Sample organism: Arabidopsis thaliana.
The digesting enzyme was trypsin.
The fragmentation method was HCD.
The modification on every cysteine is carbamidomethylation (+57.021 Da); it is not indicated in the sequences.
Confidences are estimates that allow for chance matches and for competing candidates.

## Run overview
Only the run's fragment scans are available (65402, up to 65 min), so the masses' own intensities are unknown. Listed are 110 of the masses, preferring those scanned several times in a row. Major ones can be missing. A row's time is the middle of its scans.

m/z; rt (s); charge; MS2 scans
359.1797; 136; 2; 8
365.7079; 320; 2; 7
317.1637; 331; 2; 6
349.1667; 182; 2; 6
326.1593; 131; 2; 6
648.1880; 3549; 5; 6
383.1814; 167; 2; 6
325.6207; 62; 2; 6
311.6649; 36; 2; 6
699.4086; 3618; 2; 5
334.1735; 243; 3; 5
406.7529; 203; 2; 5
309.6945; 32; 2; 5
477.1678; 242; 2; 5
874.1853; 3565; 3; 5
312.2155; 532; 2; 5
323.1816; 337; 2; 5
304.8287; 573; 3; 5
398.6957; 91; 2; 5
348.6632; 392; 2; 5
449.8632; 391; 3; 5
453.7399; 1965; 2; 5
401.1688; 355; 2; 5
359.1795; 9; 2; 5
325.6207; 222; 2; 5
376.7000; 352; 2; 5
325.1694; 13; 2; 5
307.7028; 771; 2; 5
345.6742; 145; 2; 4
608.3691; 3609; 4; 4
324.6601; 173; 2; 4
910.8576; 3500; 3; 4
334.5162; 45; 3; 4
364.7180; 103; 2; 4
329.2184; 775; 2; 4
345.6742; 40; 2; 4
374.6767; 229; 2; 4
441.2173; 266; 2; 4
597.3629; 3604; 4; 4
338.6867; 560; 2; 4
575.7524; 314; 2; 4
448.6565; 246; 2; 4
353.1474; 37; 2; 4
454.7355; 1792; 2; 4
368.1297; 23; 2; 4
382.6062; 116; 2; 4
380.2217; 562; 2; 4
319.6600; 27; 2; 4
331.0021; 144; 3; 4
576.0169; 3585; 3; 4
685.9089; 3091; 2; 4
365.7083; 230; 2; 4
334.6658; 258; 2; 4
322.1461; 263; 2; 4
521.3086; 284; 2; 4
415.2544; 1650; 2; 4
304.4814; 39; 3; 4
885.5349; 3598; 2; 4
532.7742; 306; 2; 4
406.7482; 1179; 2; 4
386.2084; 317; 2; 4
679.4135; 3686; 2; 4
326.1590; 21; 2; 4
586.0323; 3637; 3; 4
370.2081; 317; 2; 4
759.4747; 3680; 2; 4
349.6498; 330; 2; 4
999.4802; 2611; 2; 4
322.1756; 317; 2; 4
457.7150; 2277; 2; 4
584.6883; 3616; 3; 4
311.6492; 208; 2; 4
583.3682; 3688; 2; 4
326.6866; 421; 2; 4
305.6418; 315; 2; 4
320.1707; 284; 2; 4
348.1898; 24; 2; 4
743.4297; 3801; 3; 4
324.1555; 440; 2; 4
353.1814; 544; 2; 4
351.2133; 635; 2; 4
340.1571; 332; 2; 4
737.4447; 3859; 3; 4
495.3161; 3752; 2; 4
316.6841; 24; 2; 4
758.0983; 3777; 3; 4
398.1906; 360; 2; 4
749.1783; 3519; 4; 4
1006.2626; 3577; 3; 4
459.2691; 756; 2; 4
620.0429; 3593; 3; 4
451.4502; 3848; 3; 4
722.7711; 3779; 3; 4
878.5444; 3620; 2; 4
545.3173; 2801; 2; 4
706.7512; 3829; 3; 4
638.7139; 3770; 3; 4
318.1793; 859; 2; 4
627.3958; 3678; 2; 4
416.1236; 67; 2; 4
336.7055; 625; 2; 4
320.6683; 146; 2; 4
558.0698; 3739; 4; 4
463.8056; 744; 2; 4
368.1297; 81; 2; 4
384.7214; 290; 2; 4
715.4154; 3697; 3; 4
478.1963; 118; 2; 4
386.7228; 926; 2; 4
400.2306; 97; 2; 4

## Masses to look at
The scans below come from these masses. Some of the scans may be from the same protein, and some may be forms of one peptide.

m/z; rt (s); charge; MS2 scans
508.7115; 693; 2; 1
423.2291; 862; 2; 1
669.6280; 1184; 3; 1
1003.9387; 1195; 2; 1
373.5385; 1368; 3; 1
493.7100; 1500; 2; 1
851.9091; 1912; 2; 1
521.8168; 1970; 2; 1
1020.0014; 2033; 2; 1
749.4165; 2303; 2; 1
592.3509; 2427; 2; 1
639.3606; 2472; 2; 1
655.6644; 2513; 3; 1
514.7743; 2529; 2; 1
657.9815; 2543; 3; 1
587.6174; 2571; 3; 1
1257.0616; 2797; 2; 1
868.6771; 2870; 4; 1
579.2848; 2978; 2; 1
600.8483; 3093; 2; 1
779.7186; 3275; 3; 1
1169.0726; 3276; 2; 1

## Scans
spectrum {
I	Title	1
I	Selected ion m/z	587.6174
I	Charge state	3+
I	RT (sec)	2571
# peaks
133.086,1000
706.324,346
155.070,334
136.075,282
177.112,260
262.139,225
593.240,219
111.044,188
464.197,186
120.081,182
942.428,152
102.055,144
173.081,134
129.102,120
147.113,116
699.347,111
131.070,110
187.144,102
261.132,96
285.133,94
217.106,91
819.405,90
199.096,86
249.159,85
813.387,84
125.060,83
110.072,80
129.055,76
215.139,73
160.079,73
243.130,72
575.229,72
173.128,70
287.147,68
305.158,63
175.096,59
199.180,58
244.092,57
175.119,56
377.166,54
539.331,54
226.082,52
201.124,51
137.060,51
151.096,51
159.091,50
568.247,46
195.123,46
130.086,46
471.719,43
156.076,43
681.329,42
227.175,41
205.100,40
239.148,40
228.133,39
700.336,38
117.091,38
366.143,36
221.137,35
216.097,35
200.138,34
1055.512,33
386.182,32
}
Peak assignments: y1 at 147.113, y2 at 262.139, y3 at 377.166, y4 at 464.197, y5 at 593.240, y6 at 706.324, y7 at 819.405, b2 at 285.133, b3 at 386.182, b6 at 699.347, b7 at 813.387, b8 at 942.428, b8++ at 471.719, b9 at 1055.512, y1-H2O at 129.102, y1-NH3 at 130.086, y5-H2O at 575.229, b5-H2O at 568.247, b6-H2O at 681.329, immonium E at 102.055, immonium H at 110.072, immonium F at 120.081
Candidate sequences:
- FHTEALNELLESDDK, very high

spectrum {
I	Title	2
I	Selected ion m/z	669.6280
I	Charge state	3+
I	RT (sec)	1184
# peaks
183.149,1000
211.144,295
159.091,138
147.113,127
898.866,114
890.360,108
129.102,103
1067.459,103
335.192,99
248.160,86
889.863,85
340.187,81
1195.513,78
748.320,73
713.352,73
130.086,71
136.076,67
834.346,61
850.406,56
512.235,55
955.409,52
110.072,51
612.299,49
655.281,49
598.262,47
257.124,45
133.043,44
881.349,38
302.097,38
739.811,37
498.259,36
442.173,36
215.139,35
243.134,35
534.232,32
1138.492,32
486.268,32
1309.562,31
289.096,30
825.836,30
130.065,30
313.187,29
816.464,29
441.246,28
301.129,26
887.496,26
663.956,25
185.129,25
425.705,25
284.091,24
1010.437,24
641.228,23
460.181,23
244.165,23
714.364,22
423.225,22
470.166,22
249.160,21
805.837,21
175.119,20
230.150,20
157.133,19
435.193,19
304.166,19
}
Peak assignments: y1 at 147.113, y2 at 248.160, y3 at 335.192, y4 at 498.259, y5 at 612.299, y6 at 713.352, y7 at 850.406, y7++ at 425.705, y8 at 1010.437, y9 at 1067.459, y9++ at 534.232, y10 at 1138.492, y11 at 1195.513, y11++ at 598.262, y12 at 1309.562, y12++ at 655.281, y13++ at 748.320, y14++ at 805.837, y15++ at 834.346, y16++ at 898.866, y17++ at 955.409, b2 at 211.144, b3 at 340.187, b5 at 512.235, y1-H2O at 129.102, y1-NH3 at 130.086, y2-H2O at 230.150, y13-NH3++ at 739.811, y15-NH3++ at 825.836, y16-H2O++ at 889.863, y16-NH3++ at 890.360, a2 at 183.149, precursor-NH3+++ at 663.956, int. IE-CO at 215.139, int. IE at 243.134, int. AGC at 289.096, int. WN at 301.129, int. EGD at 302.097, immonium H at 110.072, immonium C(cam) at 133.043, immonium Y at 136.076, immonium W at 159.091
Candidate sequences:
- PIEGDWNGAGCHTNYSTK, very high

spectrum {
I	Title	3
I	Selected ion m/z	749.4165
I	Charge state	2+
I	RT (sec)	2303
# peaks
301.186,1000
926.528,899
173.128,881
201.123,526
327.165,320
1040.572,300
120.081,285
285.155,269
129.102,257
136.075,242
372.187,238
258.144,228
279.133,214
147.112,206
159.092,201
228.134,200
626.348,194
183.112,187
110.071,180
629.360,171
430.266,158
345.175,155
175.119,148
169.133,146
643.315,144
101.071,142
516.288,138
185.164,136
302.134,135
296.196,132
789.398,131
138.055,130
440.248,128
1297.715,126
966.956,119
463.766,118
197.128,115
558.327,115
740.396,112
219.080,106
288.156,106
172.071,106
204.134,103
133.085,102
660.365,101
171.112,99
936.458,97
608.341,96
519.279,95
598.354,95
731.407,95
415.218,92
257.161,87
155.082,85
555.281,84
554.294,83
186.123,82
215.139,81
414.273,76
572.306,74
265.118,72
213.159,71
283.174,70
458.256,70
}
Peak assignments: y1 at 147.112, y2 at 204.134, y3 at 301.186, y4 at 414.273, y6 at 558.327, y7 at 629.360, y10 at 926.528, y10++ at 463.766, y11 at 1040.572, y14 at 1297.715, b2 at 201.123, b3 at 288.156, b4 at 345.175, b5 at 458.256, b6 at 572.306, y1-H2O at 129.102, y2-H2O at 186.123, y3-H2O at 283.174, b2-H2O at 183.112, b4-H2O at 327.165, b5-H2O at 440.248, b6-H2O at 554.294, b6-NH3 at 555.281, a2 at 173.128, a5 at 430.266, int. PG at 155.082, int. GL at 171.112, int. LN at 228.134, int. ISG at 258.144, int. GLN at 285.155, int. SGLN at 372.187
Candidate sequences:
- SISGLNPSLASGLPGK, very high

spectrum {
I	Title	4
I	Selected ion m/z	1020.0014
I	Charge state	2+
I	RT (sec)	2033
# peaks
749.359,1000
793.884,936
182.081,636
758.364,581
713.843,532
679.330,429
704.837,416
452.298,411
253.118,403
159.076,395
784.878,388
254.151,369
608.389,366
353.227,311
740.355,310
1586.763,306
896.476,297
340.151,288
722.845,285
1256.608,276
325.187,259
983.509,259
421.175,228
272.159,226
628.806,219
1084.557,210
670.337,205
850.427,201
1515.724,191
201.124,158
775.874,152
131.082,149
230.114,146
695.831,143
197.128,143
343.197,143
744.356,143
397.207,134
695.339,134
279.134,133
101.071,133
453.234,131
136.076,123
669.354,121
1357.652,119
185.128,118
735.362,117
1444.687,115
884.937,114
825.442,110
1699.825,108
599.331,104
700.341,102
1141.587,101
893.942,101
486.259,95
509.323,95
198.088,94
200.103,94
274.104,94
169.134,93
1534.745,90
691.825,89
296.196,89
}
Peak assignments: y1 at 182.081, y2 at 253.118, y3 at 340.151, y4 at 453.234, b3 at 353.227, b4 at 452.298, b5 at 509.323, b6 at 608.389, b8 at 825.442, b9 at 896.476, b10 at 983.509, b11 at 1084.557, b12 at 1141.587, b13 at 1256.608, b13++ at 628.806, b14 at 1357.652, b14++ at 679.330, b15 at 1444.687, b15++ at 722.845, b16 at 1515.724, b16++ at 758.364, b17 at 1586.763, b17++ at 793.884, b18++ at 850.427, b19++ at 893.942, b15-H2O++ at 713.843, b16-H2O++ at 749.359, b17-H2O++ at 784.878, b19-H2O++ at 884.937, int. AS-CO at 131.082, int. AS at 159.076, int. PV-CO at 169.134, int. AL at 185.128, int. PV at 197.128, int. LS at 201.124, int. SAA at 230.114, int. ALS-H2O at 254.151, int. ALS at 272.159, int. TGD at 274.104, int. PVV at 296.196, int. SAAL at 343.197, immonium Y at 136.076
Candidate sequences:
- RPVVGVGCASTGDTSAALSAY, very high

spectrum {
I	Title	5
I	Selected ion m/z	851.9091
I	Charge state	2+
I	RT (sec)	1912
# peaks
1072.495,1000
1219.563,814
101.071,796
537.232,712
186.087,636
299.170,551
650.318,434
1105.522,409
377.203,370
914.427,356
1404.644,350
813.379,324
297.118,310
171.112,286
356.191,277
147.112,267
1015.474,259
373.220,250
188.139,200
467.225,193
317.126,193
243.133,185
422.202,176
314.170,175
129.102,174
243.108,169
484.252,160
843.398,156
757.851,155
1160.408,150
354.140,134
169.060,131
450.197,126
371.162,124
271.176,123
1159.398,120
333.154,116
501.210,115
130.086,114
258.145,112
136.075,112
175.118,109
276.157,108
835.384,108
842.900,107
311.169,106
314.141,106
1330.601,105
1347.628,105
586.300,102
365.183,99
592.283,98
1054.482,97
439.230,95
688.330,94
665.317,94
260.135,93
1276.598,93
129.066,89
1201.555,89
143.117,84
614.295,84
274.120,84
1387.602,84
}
Peak assignments: y1 at 147.112, y2 at 276.157, y3 at 377.203, y4 at 537.232, y5 at 650.318, y6 at 813.379, y7 at 914.427, y8 at 1015.474, y9 at 1072.495, y10 at 1219.563, y11 at 1347.628, y12 at 1404.644, b2 at 171.112, b3 at 299.170, b4 at 356.191, b5 at 484.252, y1-H2O at 129.102, y1-NH3 at 130.086, y2-H2O at 258.145, y9-H2O at 1054.482, y10-H2O at 1201.555, y11-NH3 at 1330.601, y13-H2O++ at 757.851, b5-NH3 at 467.225, b6-NH3 at 614.295, a2 at 143.117, a3 at 271.176, precursor-H2O++ at 842.900, precursor-NH3++ at 843.398, int. GQ at 186.087, int. GQG at 243.108, int. LC at 274.120, int. GQF at 333.154, immonium Q at 101.071, immonium Y at 136.075
Candidate sequences:
- LGQGQFGTTYLCTEK, very high

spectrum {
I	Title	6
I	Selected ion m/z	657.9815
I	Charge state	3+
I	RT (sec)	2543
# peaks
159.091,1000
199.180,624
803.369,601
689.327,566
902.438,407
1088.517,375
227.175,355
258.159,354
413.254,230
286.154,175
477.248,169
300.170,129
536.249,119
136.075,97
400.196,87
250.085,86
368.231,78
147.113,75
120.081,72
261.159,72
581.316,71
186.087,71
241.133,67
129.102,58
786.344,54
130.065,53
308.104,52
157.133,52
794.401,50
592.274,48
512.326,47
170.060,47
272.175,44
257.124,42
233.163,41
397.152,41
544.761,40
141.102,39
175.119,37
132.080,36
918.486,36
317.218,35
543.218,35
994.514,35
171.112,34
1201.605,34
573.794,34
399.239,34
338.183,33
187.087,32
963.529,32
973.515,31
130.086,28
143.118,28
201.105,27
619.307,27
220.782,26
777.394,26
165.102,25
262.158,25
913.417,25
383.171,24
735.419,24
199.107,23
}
Peak assignments: y1 at 175.119, y2 at 338.183, y6 at 794.401, y8 at 994.514, b2 at 186.087, b3 at 257.124, immonium Y at 136.075
Candidate sequences:
- NAAPGSTESYSLDEIVYR, low

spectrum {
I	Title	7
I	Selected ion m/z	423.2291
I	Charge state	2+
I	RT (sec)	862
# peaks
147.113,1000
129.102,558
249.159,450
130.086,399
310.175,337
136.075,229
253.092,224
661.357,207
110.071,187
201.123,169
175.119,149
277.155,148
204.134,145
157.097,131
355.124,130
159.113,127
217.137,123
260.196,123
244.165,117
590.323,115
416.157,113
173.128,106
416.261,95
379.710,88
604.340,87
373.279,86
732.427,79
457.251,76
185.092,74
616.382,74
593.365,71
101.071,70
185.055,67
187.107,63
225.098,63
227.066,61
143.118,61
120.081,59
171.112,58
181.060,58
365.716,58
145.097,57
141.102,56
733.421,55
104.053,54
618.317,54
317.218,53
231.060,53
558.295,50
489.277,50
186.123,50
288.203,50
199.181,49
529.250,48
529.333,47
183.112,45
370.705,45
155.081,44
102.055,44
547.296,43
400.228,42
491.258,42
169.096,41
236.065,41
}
Peak assignments: y1 at 147.113, y2 at 204.134, y3 at 317.218, y5 at 593.365, y6++ at 365.716, b2 at 253.092, b3 at 416.157, y1-H2O at 129.102, y1-NH3 at 130.086, y2-H2O at 186.123, y2-NH3 at 187.107, a2 at 225.098, immonium H at 110.071, immonium Y at 136.075
Candidate sequences:
- DHYLLGK, very high

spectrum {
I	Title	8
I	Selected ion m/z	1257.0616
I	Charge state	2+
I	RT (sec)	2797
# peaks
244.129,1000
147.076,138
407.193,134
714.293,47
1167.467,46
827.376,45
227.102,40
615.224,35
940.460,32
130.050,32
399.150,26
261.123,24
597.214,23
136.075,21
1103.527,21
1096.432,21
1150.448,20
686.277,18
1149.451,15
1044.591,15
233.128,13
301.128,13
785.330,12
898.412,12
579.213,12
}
Peak assignments: y1 at 147.076, y2 at 244.129, y3 at 407.193, b2 at 301.128, b4 at 579.213, b10 at 1096.432, b11 at 1167.467, y1-NH3 at 130.050, y2-NH3 at 227.102, b11-H2O at 1149.451, b11-NH3 at 1150.448, int. YP-CO at 233.128, int. YP at 261.123, int. PGED at 399.150, int. PGEDSE at 615.224, immonium Y at 136.075
Candidate sequences:
- WNYDGSSTGQAPGEDSEVILYPQ, high

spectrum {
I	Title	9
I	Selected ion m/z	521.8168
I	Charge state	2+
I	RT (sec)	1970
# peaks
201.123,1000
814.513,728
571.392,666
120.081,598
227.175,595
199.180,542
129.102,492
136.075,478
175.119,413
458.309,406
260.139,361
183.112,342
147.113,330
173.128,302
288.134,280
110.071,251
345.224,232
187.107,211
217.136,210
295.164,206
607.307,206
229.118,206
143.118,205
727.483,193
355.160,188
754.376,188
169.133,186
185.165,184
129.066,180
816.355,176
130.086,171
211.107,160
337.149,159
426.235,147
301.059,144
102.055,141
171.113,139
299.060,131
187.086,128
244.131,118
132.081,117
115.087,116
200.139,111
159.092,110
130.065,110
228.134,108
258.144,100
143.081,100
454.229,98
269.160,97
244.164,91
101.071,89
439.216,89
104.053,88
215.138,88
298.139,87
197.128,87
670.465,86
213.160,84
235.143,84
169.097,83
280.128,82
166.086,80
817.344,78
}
Peak assignments: y1 at 175.119, y3 at 345.224, y4 at 458.309, y5 at 571.392, y6 at 670.465, y7 at 727.483, y8 at 814.513, b2 at 229.118, b2-H2O at 211.107, b3-H2O at 298.139, b4-H2O at 355.160, b5-H2O at 454.229, a1 at 102.055, a2 at 201.123, int. VSG at 244.131
Candidate sequences:
- EVSGVILAVR, very high

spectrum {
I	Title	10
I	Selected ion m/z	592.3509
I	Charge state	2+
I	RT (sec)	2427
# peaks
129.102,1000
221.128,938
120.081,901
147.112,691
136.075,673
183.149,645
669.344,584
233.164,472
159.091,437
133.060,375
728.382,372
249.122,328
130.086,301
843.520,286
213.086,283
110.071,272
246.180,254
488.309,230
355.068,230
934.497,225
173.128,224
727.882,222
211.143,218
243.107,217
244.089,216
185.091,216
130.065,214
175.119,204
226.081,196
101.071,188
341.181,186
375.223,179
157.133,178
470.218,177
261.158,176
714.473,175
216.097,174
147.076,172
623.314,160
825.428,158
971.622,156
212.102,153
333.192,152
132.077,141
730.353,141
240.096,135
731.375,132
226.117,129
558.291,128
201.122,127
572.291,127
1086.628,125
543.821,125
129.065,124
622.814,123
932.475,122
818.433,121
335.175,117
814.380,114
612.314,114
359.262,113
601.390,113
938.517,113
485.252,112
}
Peak assignments: y1 at 147.112, y2 at 246.180, y3 at 359.262, y5 at 601.390, b2 at 201.122, b8 at 825.428, b9 at 938.517, y1-H2O at 129.102, y1-NH3 at 130.086, a2 at 173.128
Candidate sequences:
- ISGLPDELLVK, low
- ISGLPDEILVK, low

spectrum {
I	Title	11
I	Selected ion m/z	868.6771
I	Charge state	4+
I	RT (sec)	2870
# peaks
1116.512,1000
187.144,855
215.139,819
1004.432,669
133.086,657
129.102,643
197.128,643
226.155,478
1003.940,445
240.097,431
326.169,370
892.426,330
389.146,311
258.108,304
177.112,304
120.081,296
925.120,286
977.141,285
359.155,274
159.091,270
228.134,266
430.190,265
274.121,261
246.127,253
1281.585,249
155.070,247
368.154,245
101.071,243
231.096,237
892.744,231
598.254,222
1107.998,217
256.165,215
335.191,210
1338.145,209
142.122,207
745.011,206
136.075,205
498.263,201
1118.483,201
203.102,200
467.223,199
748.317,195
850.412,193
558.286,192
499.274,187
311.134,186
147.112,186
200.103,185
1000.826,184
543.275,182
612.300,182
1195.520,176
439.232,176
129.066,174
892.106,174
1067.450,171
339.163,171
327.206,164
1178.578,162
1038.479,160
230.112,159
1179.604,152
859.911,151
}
Compared with scan 2, the neutral mass is about 1464.82 Da heavier. Recurring here: scan 2's y3, y4, y5, y7, y9, y11, y11++ and y13++.
Peak assignments: y1 at 147.112, y3 at 335.191, y4 at 498.263, y5 at 612.300, y7 at 850.412, y9 at 1067.450, y11 at 1195.520, y11++ at 598.254, y13++ at 748.317, y18++ at 1003.940, y20++ at 1116.512, y24+++ at 892.106, y25+++ at 925.120, y27+++ at 977.141, y28+++ at 1000.826, b2 at 215.139, b5 at 543.275, y1-H2O at 129.102, y20-NH3++ at 1107.998, b2-H2O at 197.128, b3-H2O at 326.169, a2 at 187.144, int. AG at 129.066, int. QA at 200.103, int. TE-CO at 203.102, int. PK at 226.155, int. AGV at 228.134, int. EQ-CO at 230.112, int. TE at 231.096, int. EQ-H2O at 240.097, int. GVV at 256.165, int. EQ at 258.108, int. TEQ at 359.155, immonium Q at 101.071, immonium Y at 136.075, immonium W at 159.091
Candidate sequences:
- ITEQAGVVLTLDPKPIEGDWNGAGCHTNYSTK, high

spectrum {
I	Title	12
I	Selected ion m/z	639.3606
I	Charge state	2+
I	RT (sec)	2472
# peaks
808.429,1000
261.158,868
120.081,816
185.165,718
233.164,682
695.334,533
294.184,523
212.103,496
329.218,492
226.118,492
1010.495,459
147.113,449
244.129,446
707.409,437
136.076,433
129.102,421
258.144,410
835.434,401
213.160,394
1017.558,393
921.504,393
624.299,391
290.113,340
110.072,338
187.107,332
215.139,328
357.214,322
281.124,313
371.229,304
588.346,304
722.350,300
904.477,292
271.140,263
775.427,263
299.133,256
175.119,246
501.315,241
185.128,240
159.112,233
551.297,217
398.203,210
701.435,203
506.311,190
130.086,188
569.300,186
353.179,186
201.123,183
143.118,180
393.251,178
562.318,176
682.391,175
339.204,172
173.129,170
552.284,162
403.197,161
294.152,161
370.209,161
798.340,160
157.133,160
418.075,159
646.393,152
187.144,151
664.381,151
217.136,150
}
Peak assignments: y1 at 147.113, y2 at 294.184, y6 at 624.299, y7 at 695.334, y9 at 921.504, b2 at 187.107, b3 at 244.129, b4 at 357.214, y1-H2O at 129.102, y1-NH3 at 130.086, y9-NH3 at 904.477, y10-NH3 at 1017.558, b3-H2O at 226.118, b4-H2O at 339.204, a2 at 159.112, a4 at 329.218, int. SGL at 258.144, int. SGLI at 371.229, immonium F at 120.081
Candidate sequences:
- VSGLILAGSADFK, very high

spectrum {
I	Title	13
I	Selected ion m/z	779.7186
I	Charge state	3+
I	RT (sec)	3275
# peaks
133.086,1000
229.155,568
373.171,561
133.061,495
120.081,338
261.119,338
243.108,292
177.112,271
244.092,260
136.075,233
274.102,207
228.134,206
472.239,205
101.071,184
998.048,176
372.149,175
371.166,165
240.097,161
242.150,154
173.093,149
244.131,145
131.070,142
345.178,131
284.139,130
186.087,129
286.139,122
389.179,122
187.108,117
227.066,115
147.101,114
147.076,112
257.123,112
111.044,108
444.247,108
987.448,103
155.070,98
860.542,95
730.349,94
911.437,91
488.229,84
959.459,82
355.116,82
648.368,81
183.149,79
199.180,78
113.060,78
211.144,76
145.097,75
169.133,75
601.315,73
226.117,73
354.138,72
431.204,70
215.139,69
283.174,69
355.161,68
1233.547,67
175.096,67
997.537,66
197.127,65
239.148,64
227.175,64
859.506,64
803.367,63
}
Peak assignments: y1 at 133.061, y2 at 261.119, y3 at 389.179, b2 at 187.108, b3 at 244.131, b4 at 373.171, b5 at 472.239, b9 at 959.459, y2-H2O at 243.108, y2-NH3 at 244.092, y3-H2O at 371.166, y3-NH3 at 372.149, b3-H2O at 226.117, b4-H2O at 355.161, a4 at 345.178, a5 at 444.247, int. SGE at 274.102, int. GEV at 286.139, int. PWF at 431.204, int. PWFG at 488.229, int. PWFGI at 601.315, immonium Q at 101.071, immonium F at 120.081, immonium Y at 136.075
Candidate sequences:
- VSGEVPWFGIEQEYTLLQQN, high

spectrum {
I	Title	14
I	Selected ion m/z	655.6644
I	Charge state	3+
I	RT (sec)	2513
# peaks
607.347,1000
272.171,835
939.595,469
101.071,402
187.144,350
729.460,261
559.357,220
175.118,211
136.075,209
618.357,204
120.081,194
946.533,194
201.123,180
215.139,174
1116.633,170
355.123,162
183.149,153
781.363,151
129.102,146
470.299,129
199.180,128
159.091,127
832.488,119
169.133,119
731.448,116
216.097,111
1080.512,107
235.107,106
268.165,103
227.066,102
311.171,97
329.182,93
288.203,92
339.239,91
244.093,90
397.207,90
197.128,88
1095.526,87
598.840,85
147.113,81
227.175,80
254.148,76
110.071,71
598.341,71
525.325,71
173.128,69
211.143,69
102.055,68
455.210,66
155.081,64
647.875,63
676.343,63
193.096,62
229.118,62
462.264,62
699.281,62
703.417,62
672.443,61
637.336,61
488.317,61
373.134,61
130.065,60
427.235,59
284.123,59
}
Peak assignments: y1 at 175.118, y2 at 272.171, y5 at 637.336, y12++ at 676.343, b2 at 201.123, b3 at 329.182, b3-H2O at 311.171, a2 at 173.128, immonium Q at 101.071, immonium H at 110.071, immonium F at 120.081
Candidate sequences:
- LSQIGDPDANFGLLHDPR, high
Probably mixed in: EDQPLGIAVTLR, 2+, precursor 656.37. Ions: y2 at 288.203, b3 at 373.134, y4 at 488.317, y5 at 559.357, y6 at 672.443, y7 at 729.460, y9 at 939.595

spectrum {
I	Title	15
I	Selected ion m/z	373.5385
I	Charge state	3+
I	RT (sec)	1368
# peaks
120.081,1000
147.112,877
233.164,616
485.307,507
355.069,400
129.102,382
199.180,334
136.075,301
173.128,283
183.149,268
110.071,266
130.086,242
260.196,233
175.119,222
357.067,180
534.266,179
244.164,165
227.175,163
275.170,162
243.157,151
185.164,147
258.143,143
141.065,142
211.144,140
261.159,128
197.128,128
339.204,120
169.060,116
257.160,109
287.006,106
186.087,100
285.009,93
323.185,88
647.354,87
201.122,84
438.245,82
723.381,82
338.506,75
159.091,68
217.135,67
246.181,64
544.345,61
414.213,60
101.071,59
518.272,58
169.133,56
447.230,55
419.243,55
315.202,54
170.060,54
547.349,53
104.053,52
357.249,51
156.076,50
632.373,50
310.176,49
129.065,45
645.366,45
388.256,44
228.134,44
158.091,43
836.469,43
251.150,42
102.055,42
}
Peak assignments: y1 at 147.112, y2 at 310.176, y3 at 447.230, y5 at 723.381, y6 at 836.469, b2 at 186.087, y1-H2O at 129.102, y1-NH3 at 130.086, b2-NH3 at 169.060, a2 at 158.091, int. YLH at 414.213, immonium H at 110.071, immonium Y at 136.075
Candidate sequences:
- ANPLYLHYK, very high

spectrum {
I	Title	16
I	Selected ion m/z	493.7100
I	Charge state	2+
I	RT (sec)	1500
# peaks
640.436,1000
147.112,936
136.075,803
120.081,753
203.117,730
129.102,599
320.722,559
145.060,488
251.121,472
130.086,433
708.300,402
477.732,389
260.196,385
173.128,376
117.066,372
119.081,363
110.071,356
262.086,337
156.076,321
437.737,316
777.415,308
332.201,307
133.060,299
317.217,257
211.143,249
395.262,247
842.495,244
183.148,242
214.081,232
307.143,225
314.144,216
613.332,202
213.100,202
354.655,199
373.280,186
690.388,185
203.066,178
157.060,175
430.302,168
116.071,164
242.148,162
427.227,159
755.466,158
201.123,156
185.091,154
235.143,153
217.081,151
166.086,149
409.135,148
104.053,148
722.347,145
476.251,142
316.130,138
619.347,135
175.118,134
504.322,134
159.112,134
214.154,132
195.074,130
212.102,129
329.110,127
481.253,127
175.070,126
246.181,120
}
Peak assignments: y1 at 147.112, y6 at 708.300, y6++ at 354.655, y1-H2O at 129.102, y1-NH3 at 130.086, a2 at 251.121, immonium M at 104.053, immonium F at 120.081
Candidate sequences:
- FMPSMMDK, very low

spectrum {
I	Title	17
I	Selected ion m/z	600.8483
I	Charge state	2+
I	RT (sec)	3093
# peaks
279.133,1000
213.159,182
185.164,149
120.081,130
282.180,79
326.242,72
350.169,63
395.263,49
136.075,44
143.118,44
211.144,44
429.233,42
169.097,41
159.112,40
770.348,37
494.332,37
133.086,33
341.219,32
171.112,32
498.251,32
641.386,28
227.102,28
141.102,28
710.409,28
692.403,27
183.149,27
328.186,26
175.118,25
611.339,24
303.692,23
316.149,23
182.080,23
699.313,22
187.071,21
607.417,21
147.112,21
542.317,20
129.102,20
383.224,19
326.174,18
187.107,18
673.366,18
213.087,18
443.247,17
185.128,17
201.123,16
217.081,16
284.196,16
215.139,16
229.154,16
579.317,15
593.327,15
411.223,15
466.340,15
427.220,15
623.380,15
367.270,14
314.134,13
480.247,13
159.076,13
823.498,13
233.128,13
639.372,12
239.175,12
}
Peak assignments: y1 at 182.080, y2 at 279.133, y3 at 350.169, b2 at 213.159, b3 at 326.242, b6 at 641.386, b6-H2O at 623.380, a2 at 185.164, int. AP-CO at 141.102, int. AP at 169.097, int. PL-CO at 183.149, int. LA at 185.128, int. PL at 211.144, int. DT at 217.081, int. PLA at 282.180, int. DTP at 314.134, int. VDT at 316.149, int. LVD at 328.186, int. TPLA at 383.224, int. DTPL at 427.220, int. LVDT at 429.233, immonium Y at 136.075
Candidate sequences:
- LVLVDTPLAPY, very high

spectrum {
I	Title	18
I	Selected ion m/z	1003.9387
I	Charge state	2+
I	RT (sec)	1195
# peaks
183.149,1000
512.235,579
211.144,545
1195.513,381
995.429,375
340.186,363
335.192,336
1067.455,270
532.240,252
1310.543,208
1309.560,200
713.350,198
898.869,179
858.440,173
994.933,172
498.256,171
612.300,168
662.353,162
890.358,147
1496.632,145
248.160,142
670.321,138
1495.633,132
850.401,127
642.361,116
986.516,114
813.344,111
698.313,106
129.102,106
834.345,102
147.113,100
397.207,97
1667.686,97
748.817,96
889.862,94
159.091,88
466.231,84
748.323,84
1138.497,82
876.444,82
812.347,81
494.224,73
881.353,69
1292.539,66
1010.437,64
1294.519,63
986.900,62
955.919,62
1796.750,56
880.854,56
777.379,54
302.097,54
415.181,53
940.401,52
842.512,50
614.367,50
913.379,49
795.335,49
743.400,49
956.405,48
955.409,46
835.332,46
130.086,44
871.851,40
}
Same neutral mass as scan 2, at another charge and at about the same time. The peaks in common include that scan's y9, y10, y11, y12, y13++, y15++, y16++ and y17++.
Peak assignments: y1 at 147.113, y2 at 248.160, y3 at 335.192, y4 at 498.256, y5 at 612.300, y6 at 713.350, y7 at 850.401, y8 at 1010.437, y9 at 1067.455, y10 at 1138.497, y11 at 1195.513, y12 at 1309.560, y13 at 1495.633, y13++ at 748.323, y15 at 1667.686, y15++ at 834.345, y16++ at 898.869, y17++ at 955.409, b2 at 211.144, b3 at 340.186, b4 at 397.207, b5 at 512.235, b6 at 698.313, b7 at 812.347, b12 at 1294.519, y1-H2O at 129.102, y1-NH3 at 130.086, y12-NH3 at 1292.539, y16-H2O++ at 889.862, y16-NH3++ at 890.358, b5-H2O at 494.224, b7-NH3 at 795.335, b16-NH3++ at 871.851, a2 at 183.149, a6 at 670.321, precursor-H2O++ at 994.933, precursor-NH3++ at 995.429, int. EGD at 302.097, int. IEGD at 415.181, immonium W at 159.091, y13++ isotope at 748.817, y17++ isotope at 955.919, y13 isotope at 1496.632
Candidate sequences:
- PIEGDWNGAGCHTNYSTK, very high

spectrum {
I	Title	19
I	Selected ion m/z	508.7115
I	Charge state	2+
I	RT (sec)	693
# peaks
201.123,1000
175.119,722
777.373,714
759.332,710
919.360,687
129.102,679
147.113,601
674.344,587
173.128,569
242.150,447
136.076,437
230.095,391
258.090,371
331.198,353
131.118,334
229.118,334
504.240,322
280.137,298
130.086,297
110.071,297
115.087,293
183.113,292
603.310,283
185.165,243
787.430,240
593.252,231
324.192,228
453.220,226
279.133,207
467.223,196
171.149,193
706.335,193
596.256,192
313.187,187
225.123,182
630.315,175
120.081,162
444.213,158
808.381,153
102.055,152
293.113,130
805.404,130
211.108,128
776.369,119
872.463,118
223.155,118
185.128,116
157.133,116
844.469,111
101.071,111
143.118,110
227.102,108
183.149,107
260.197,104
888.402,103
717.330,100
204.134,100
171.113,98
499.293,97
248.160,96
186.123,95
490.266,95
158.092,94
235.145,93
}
Peak assignments: y1 at 175.119, y3 at 467.223, y5 at 759.332, y6 at 919.360, b2 at 258.090, y1-NH3 at 158.092, a2 at 230.095, immonium E at 102.055, immonium Y at 136.076
Candidate sequences:
- PCYEYER, very high

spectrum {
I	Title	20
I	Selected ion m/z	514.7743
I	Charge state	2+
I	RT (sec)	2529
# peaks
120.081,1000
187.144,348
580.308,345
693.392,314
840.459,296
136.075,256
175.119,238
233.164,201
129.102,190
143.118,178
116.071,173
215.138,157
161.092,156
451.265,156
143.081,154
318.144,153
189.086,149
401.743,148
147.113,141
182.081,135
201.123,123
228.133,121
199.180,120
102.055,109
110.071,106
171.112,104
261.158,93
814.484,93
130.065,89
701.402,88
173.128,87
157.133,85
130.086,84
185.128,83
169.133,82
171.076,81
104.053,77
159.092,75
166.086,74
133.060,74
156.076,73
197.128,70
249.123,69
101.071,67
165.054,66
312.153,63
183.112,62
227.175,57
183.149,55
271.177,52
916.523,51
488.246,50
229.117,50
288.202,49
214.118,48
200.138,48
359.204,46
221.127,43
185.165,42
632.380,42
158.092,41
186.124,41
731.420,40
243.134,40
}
Peak assignments: y1 at 175.119, y2 at 288.202, y3 at 451.265, y4 at 580.308, y5 at 693.392, y6 at 840.459, b2 at 189.086, y1-NH3 at 158.092, y2-NH3 at 271.177, b2-H2O at 171.076, b3-H2O at 318.144, a2 at 161.092, int. LE-CO at 215.138, int. TF-CO at 221.127, int. FL-CO at 233.164, int. LE at 243.134, int. TF at 249.123, int. FL at 261.158, immonium E at 102.055, immonium F at 120.081, immonium Y at 136.075
Candidate sequences:
- STFLEYIR, very high

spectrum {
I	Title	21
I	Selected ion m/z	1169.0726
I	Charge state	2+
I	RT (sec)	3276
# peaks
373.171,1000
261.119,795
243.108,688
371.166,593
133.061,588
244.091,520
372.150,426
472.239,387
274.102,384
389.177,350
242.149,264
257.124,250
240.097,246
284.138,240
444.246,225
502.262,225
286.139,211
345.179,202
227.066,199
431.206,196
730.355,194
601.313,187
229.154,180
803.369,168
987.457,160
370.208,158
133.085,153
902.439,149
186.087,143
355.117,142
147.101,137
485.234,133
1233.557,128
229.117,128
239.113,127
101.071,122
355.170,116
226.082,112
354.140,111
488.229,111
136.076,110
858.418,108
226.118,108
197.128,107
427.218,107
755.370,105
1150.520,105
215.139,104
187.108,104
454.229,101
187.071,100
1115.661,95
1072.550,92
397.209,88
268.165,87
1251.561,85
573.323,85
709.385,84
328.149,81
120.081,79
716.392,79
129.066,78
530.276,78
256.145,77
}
Same neutral mass as scan 13, at another charge and at about the same time. Shared peaks include scan 13's b2, b4, b5, y1, y2 and y3.
Peak assignments: y1 at 133.061, y2 at 261.119, y3 at 389.177, y4 at 502.262, y6 at 716.392, b2 at 187.108, b4 at 373.171, b5 at 472.239, b7 at 755.370, b8 at 902.439, b10 at 1072.550, y2-H2O at 243.108, y2-NH3 at 244.091, y3-H2O at 371.166, y3-NH3 at 372.150, y4-NH3 at 485.234, b3-H2O at 226.118, b5-H2O at 454.229, a4 at 345.179, a5 at 444.246, int. GE at 187.071, int. VP at 197.128, int. TL at 215.139, int. EV at 229.117, int. LQ at 242.149, int. PW-CO at 256.145, int. QQ at 257.124, int. SGE at 274.102, int. PW at 284.138, int. GEV at 286.139, int. LQQ at 370.208, int. PWF at 431.206, int. PWFG at 488.229, int. VPWF at 530.276, int. PWFGI at 601.313, int. PWFGIE at 730.355, immonium Q at 101.071, immonium F at 120.081, immonium Y at 136.076
Candidate sequences:
- VSGEVPWFGIEQEYTLLQQN, very high

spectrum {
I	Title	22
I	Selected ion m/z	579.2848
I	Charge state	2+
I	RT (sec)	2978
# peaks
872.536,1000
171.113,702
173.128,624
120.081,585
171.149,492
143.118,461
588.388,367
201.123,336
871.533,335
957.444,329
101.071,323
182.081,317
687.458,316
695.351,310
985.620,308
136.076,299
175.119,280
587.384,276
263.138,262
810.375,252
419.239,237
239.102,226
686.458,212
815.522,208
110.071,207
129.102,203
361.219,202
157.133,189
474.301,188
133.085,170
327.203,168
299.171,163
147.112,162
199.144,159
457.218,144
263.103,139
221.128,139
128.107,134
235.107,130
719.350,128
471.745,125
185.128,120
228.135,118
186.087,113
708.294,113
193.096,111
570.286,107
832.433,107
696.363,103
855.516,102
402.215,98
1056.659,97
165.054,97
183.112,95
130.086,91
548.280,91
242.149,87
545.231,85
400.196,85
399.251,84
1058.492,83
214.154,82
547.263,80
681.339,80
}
Peak assignments: y1 at 175.119, y3 at 419.239, y4 at 548.280, y5 at 695.351, y6 at 810.375, y7 at 957.444, y8 at 1058.492, b2 at 201.123, y3-NH3 at 402.215, b2-H2O at 183.112, a2 at 173.128, immonium F at 120.081
Candidate sequences:
- VTFDFEPFR, very high

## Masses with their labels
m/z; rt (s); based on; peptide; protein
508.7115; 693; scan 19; PCYEYER; Cellulose synthase (A0A7G2F7Q9) (or a close relative)
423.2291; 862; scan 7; DHYLLGK; CPK4 (or a close relative)
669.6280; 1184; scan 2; PIEGDWNGAGCHTNYSTK; GLN2
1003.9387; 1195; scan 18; PIEGDWNGAGCHTNYSTK; GLN2
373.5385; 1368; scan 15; ANPLYLHYK; TS1 (or a close relative)
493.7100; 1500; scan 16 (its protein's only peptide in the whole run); FMPSMMDK (only a guess); ribulose-phosphate 3-epimerase (A0A7G2E5Z7), if the peptide is right (rests on one peptide)
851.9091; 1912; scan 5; LGQGQFGTTYLCTEK; CPK4 (or a close relative)
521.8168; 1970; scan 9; EVSGVILAVR; Leucine carboxyl methyltransferase (Q9FMY9)
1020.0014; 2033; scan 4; RPVVGVGCASTGDTSAALSAY; TS1
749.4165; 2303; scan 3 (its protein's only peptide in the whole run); SISGLNPSLASGLPGK; LTP3 (rests on one peptide)
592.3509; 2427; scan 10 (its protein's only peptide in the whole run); ISGLPDELLVK (I or L uncertain); At5g60610 (rests on one peptide)
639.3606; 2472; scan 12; VSGLILAGSADFK; ERF1-2 (or a close relative)
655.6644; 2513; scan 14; LSQIGDPDANFGLLHDPR; Leucine carboxyl methyltransferase (Q9FMY9)
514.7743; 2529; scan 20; STFLEYIR; VHA-d2 (or a close relative)
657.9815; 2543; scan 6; NAAPGSTESYSLDEIVYR (only a guess); TS1, if the peptide is right
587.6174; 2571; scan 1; FHTEALNELLESDDK; ERF1-2 (or a close relative)
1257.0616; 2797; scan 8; WNYDGSSTGQAPGEDSEVILYPQ; GLN2 (or a close relative)
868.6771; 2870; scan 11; ITEQAGVVLTLDPKPIEGDWNGAGCHTNYSTK; GLN2
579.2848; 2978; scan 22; VTFDFEPFR; ERF1-2
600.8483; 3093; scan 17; LVLVDTPLAPY; VHA-d2 (or a close relative)
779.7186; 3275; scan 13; VSGEVPWFGIEQEYTLLQQN; GLN2
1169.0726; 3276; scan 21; VSGEVPWFGIEQEYTLLQQN; GLN2

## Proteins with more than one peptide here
- Scans 1, 12 and 22: 3 peptides of Eukaryotic peptide chain release factor subunit 1-2 (ERF1-2, Q9LPV8). These scans cover residues 107-115, 128-142 and 220-232 of its 434 residues. 2 of the peptides could also come from a close relative.
- Scans 2, 8, 11, 13, 18 and 21: 4 peptides of Glutamine synthetase, chloroplastic/mitochondrial (GLN2, Q43127). These scans cover residues 111-133, 177-196 and 282-313 of its 430 residues. 1 of the peptides could also come from a close relative.
- Scans 4 and 15: 2 peptides of Threonine synthase 1, chloroplastic (TS1, Q9S7B5). These scans cover residues 222-242 and 370-378 of its 526 residues. 1 of the peptides could also come from a close relative. Scan 6 may belong here too.
- Scans 5 and 7: 2 peptides of Calcium-dependent protein kinase 4 (CPK4, Q38869). These scans cover residues 23-29 and 31-45 of its 501 residues. Each could also come from a close relative.
- Scans 9 and 14: 2 peptides of Leucine carboxyl methyltransferase (Q9FMY9). These scans cover residues 125-134 and 310-327 of its 370 residues.
- Scans 17 and 20: 2 peptides of V-type proton ATPase subunit d2 (VHA-d2, Q9LHA4). These scans cover residues 94-101 and 153-163 of its 351 residues. Each could also come from a close relative.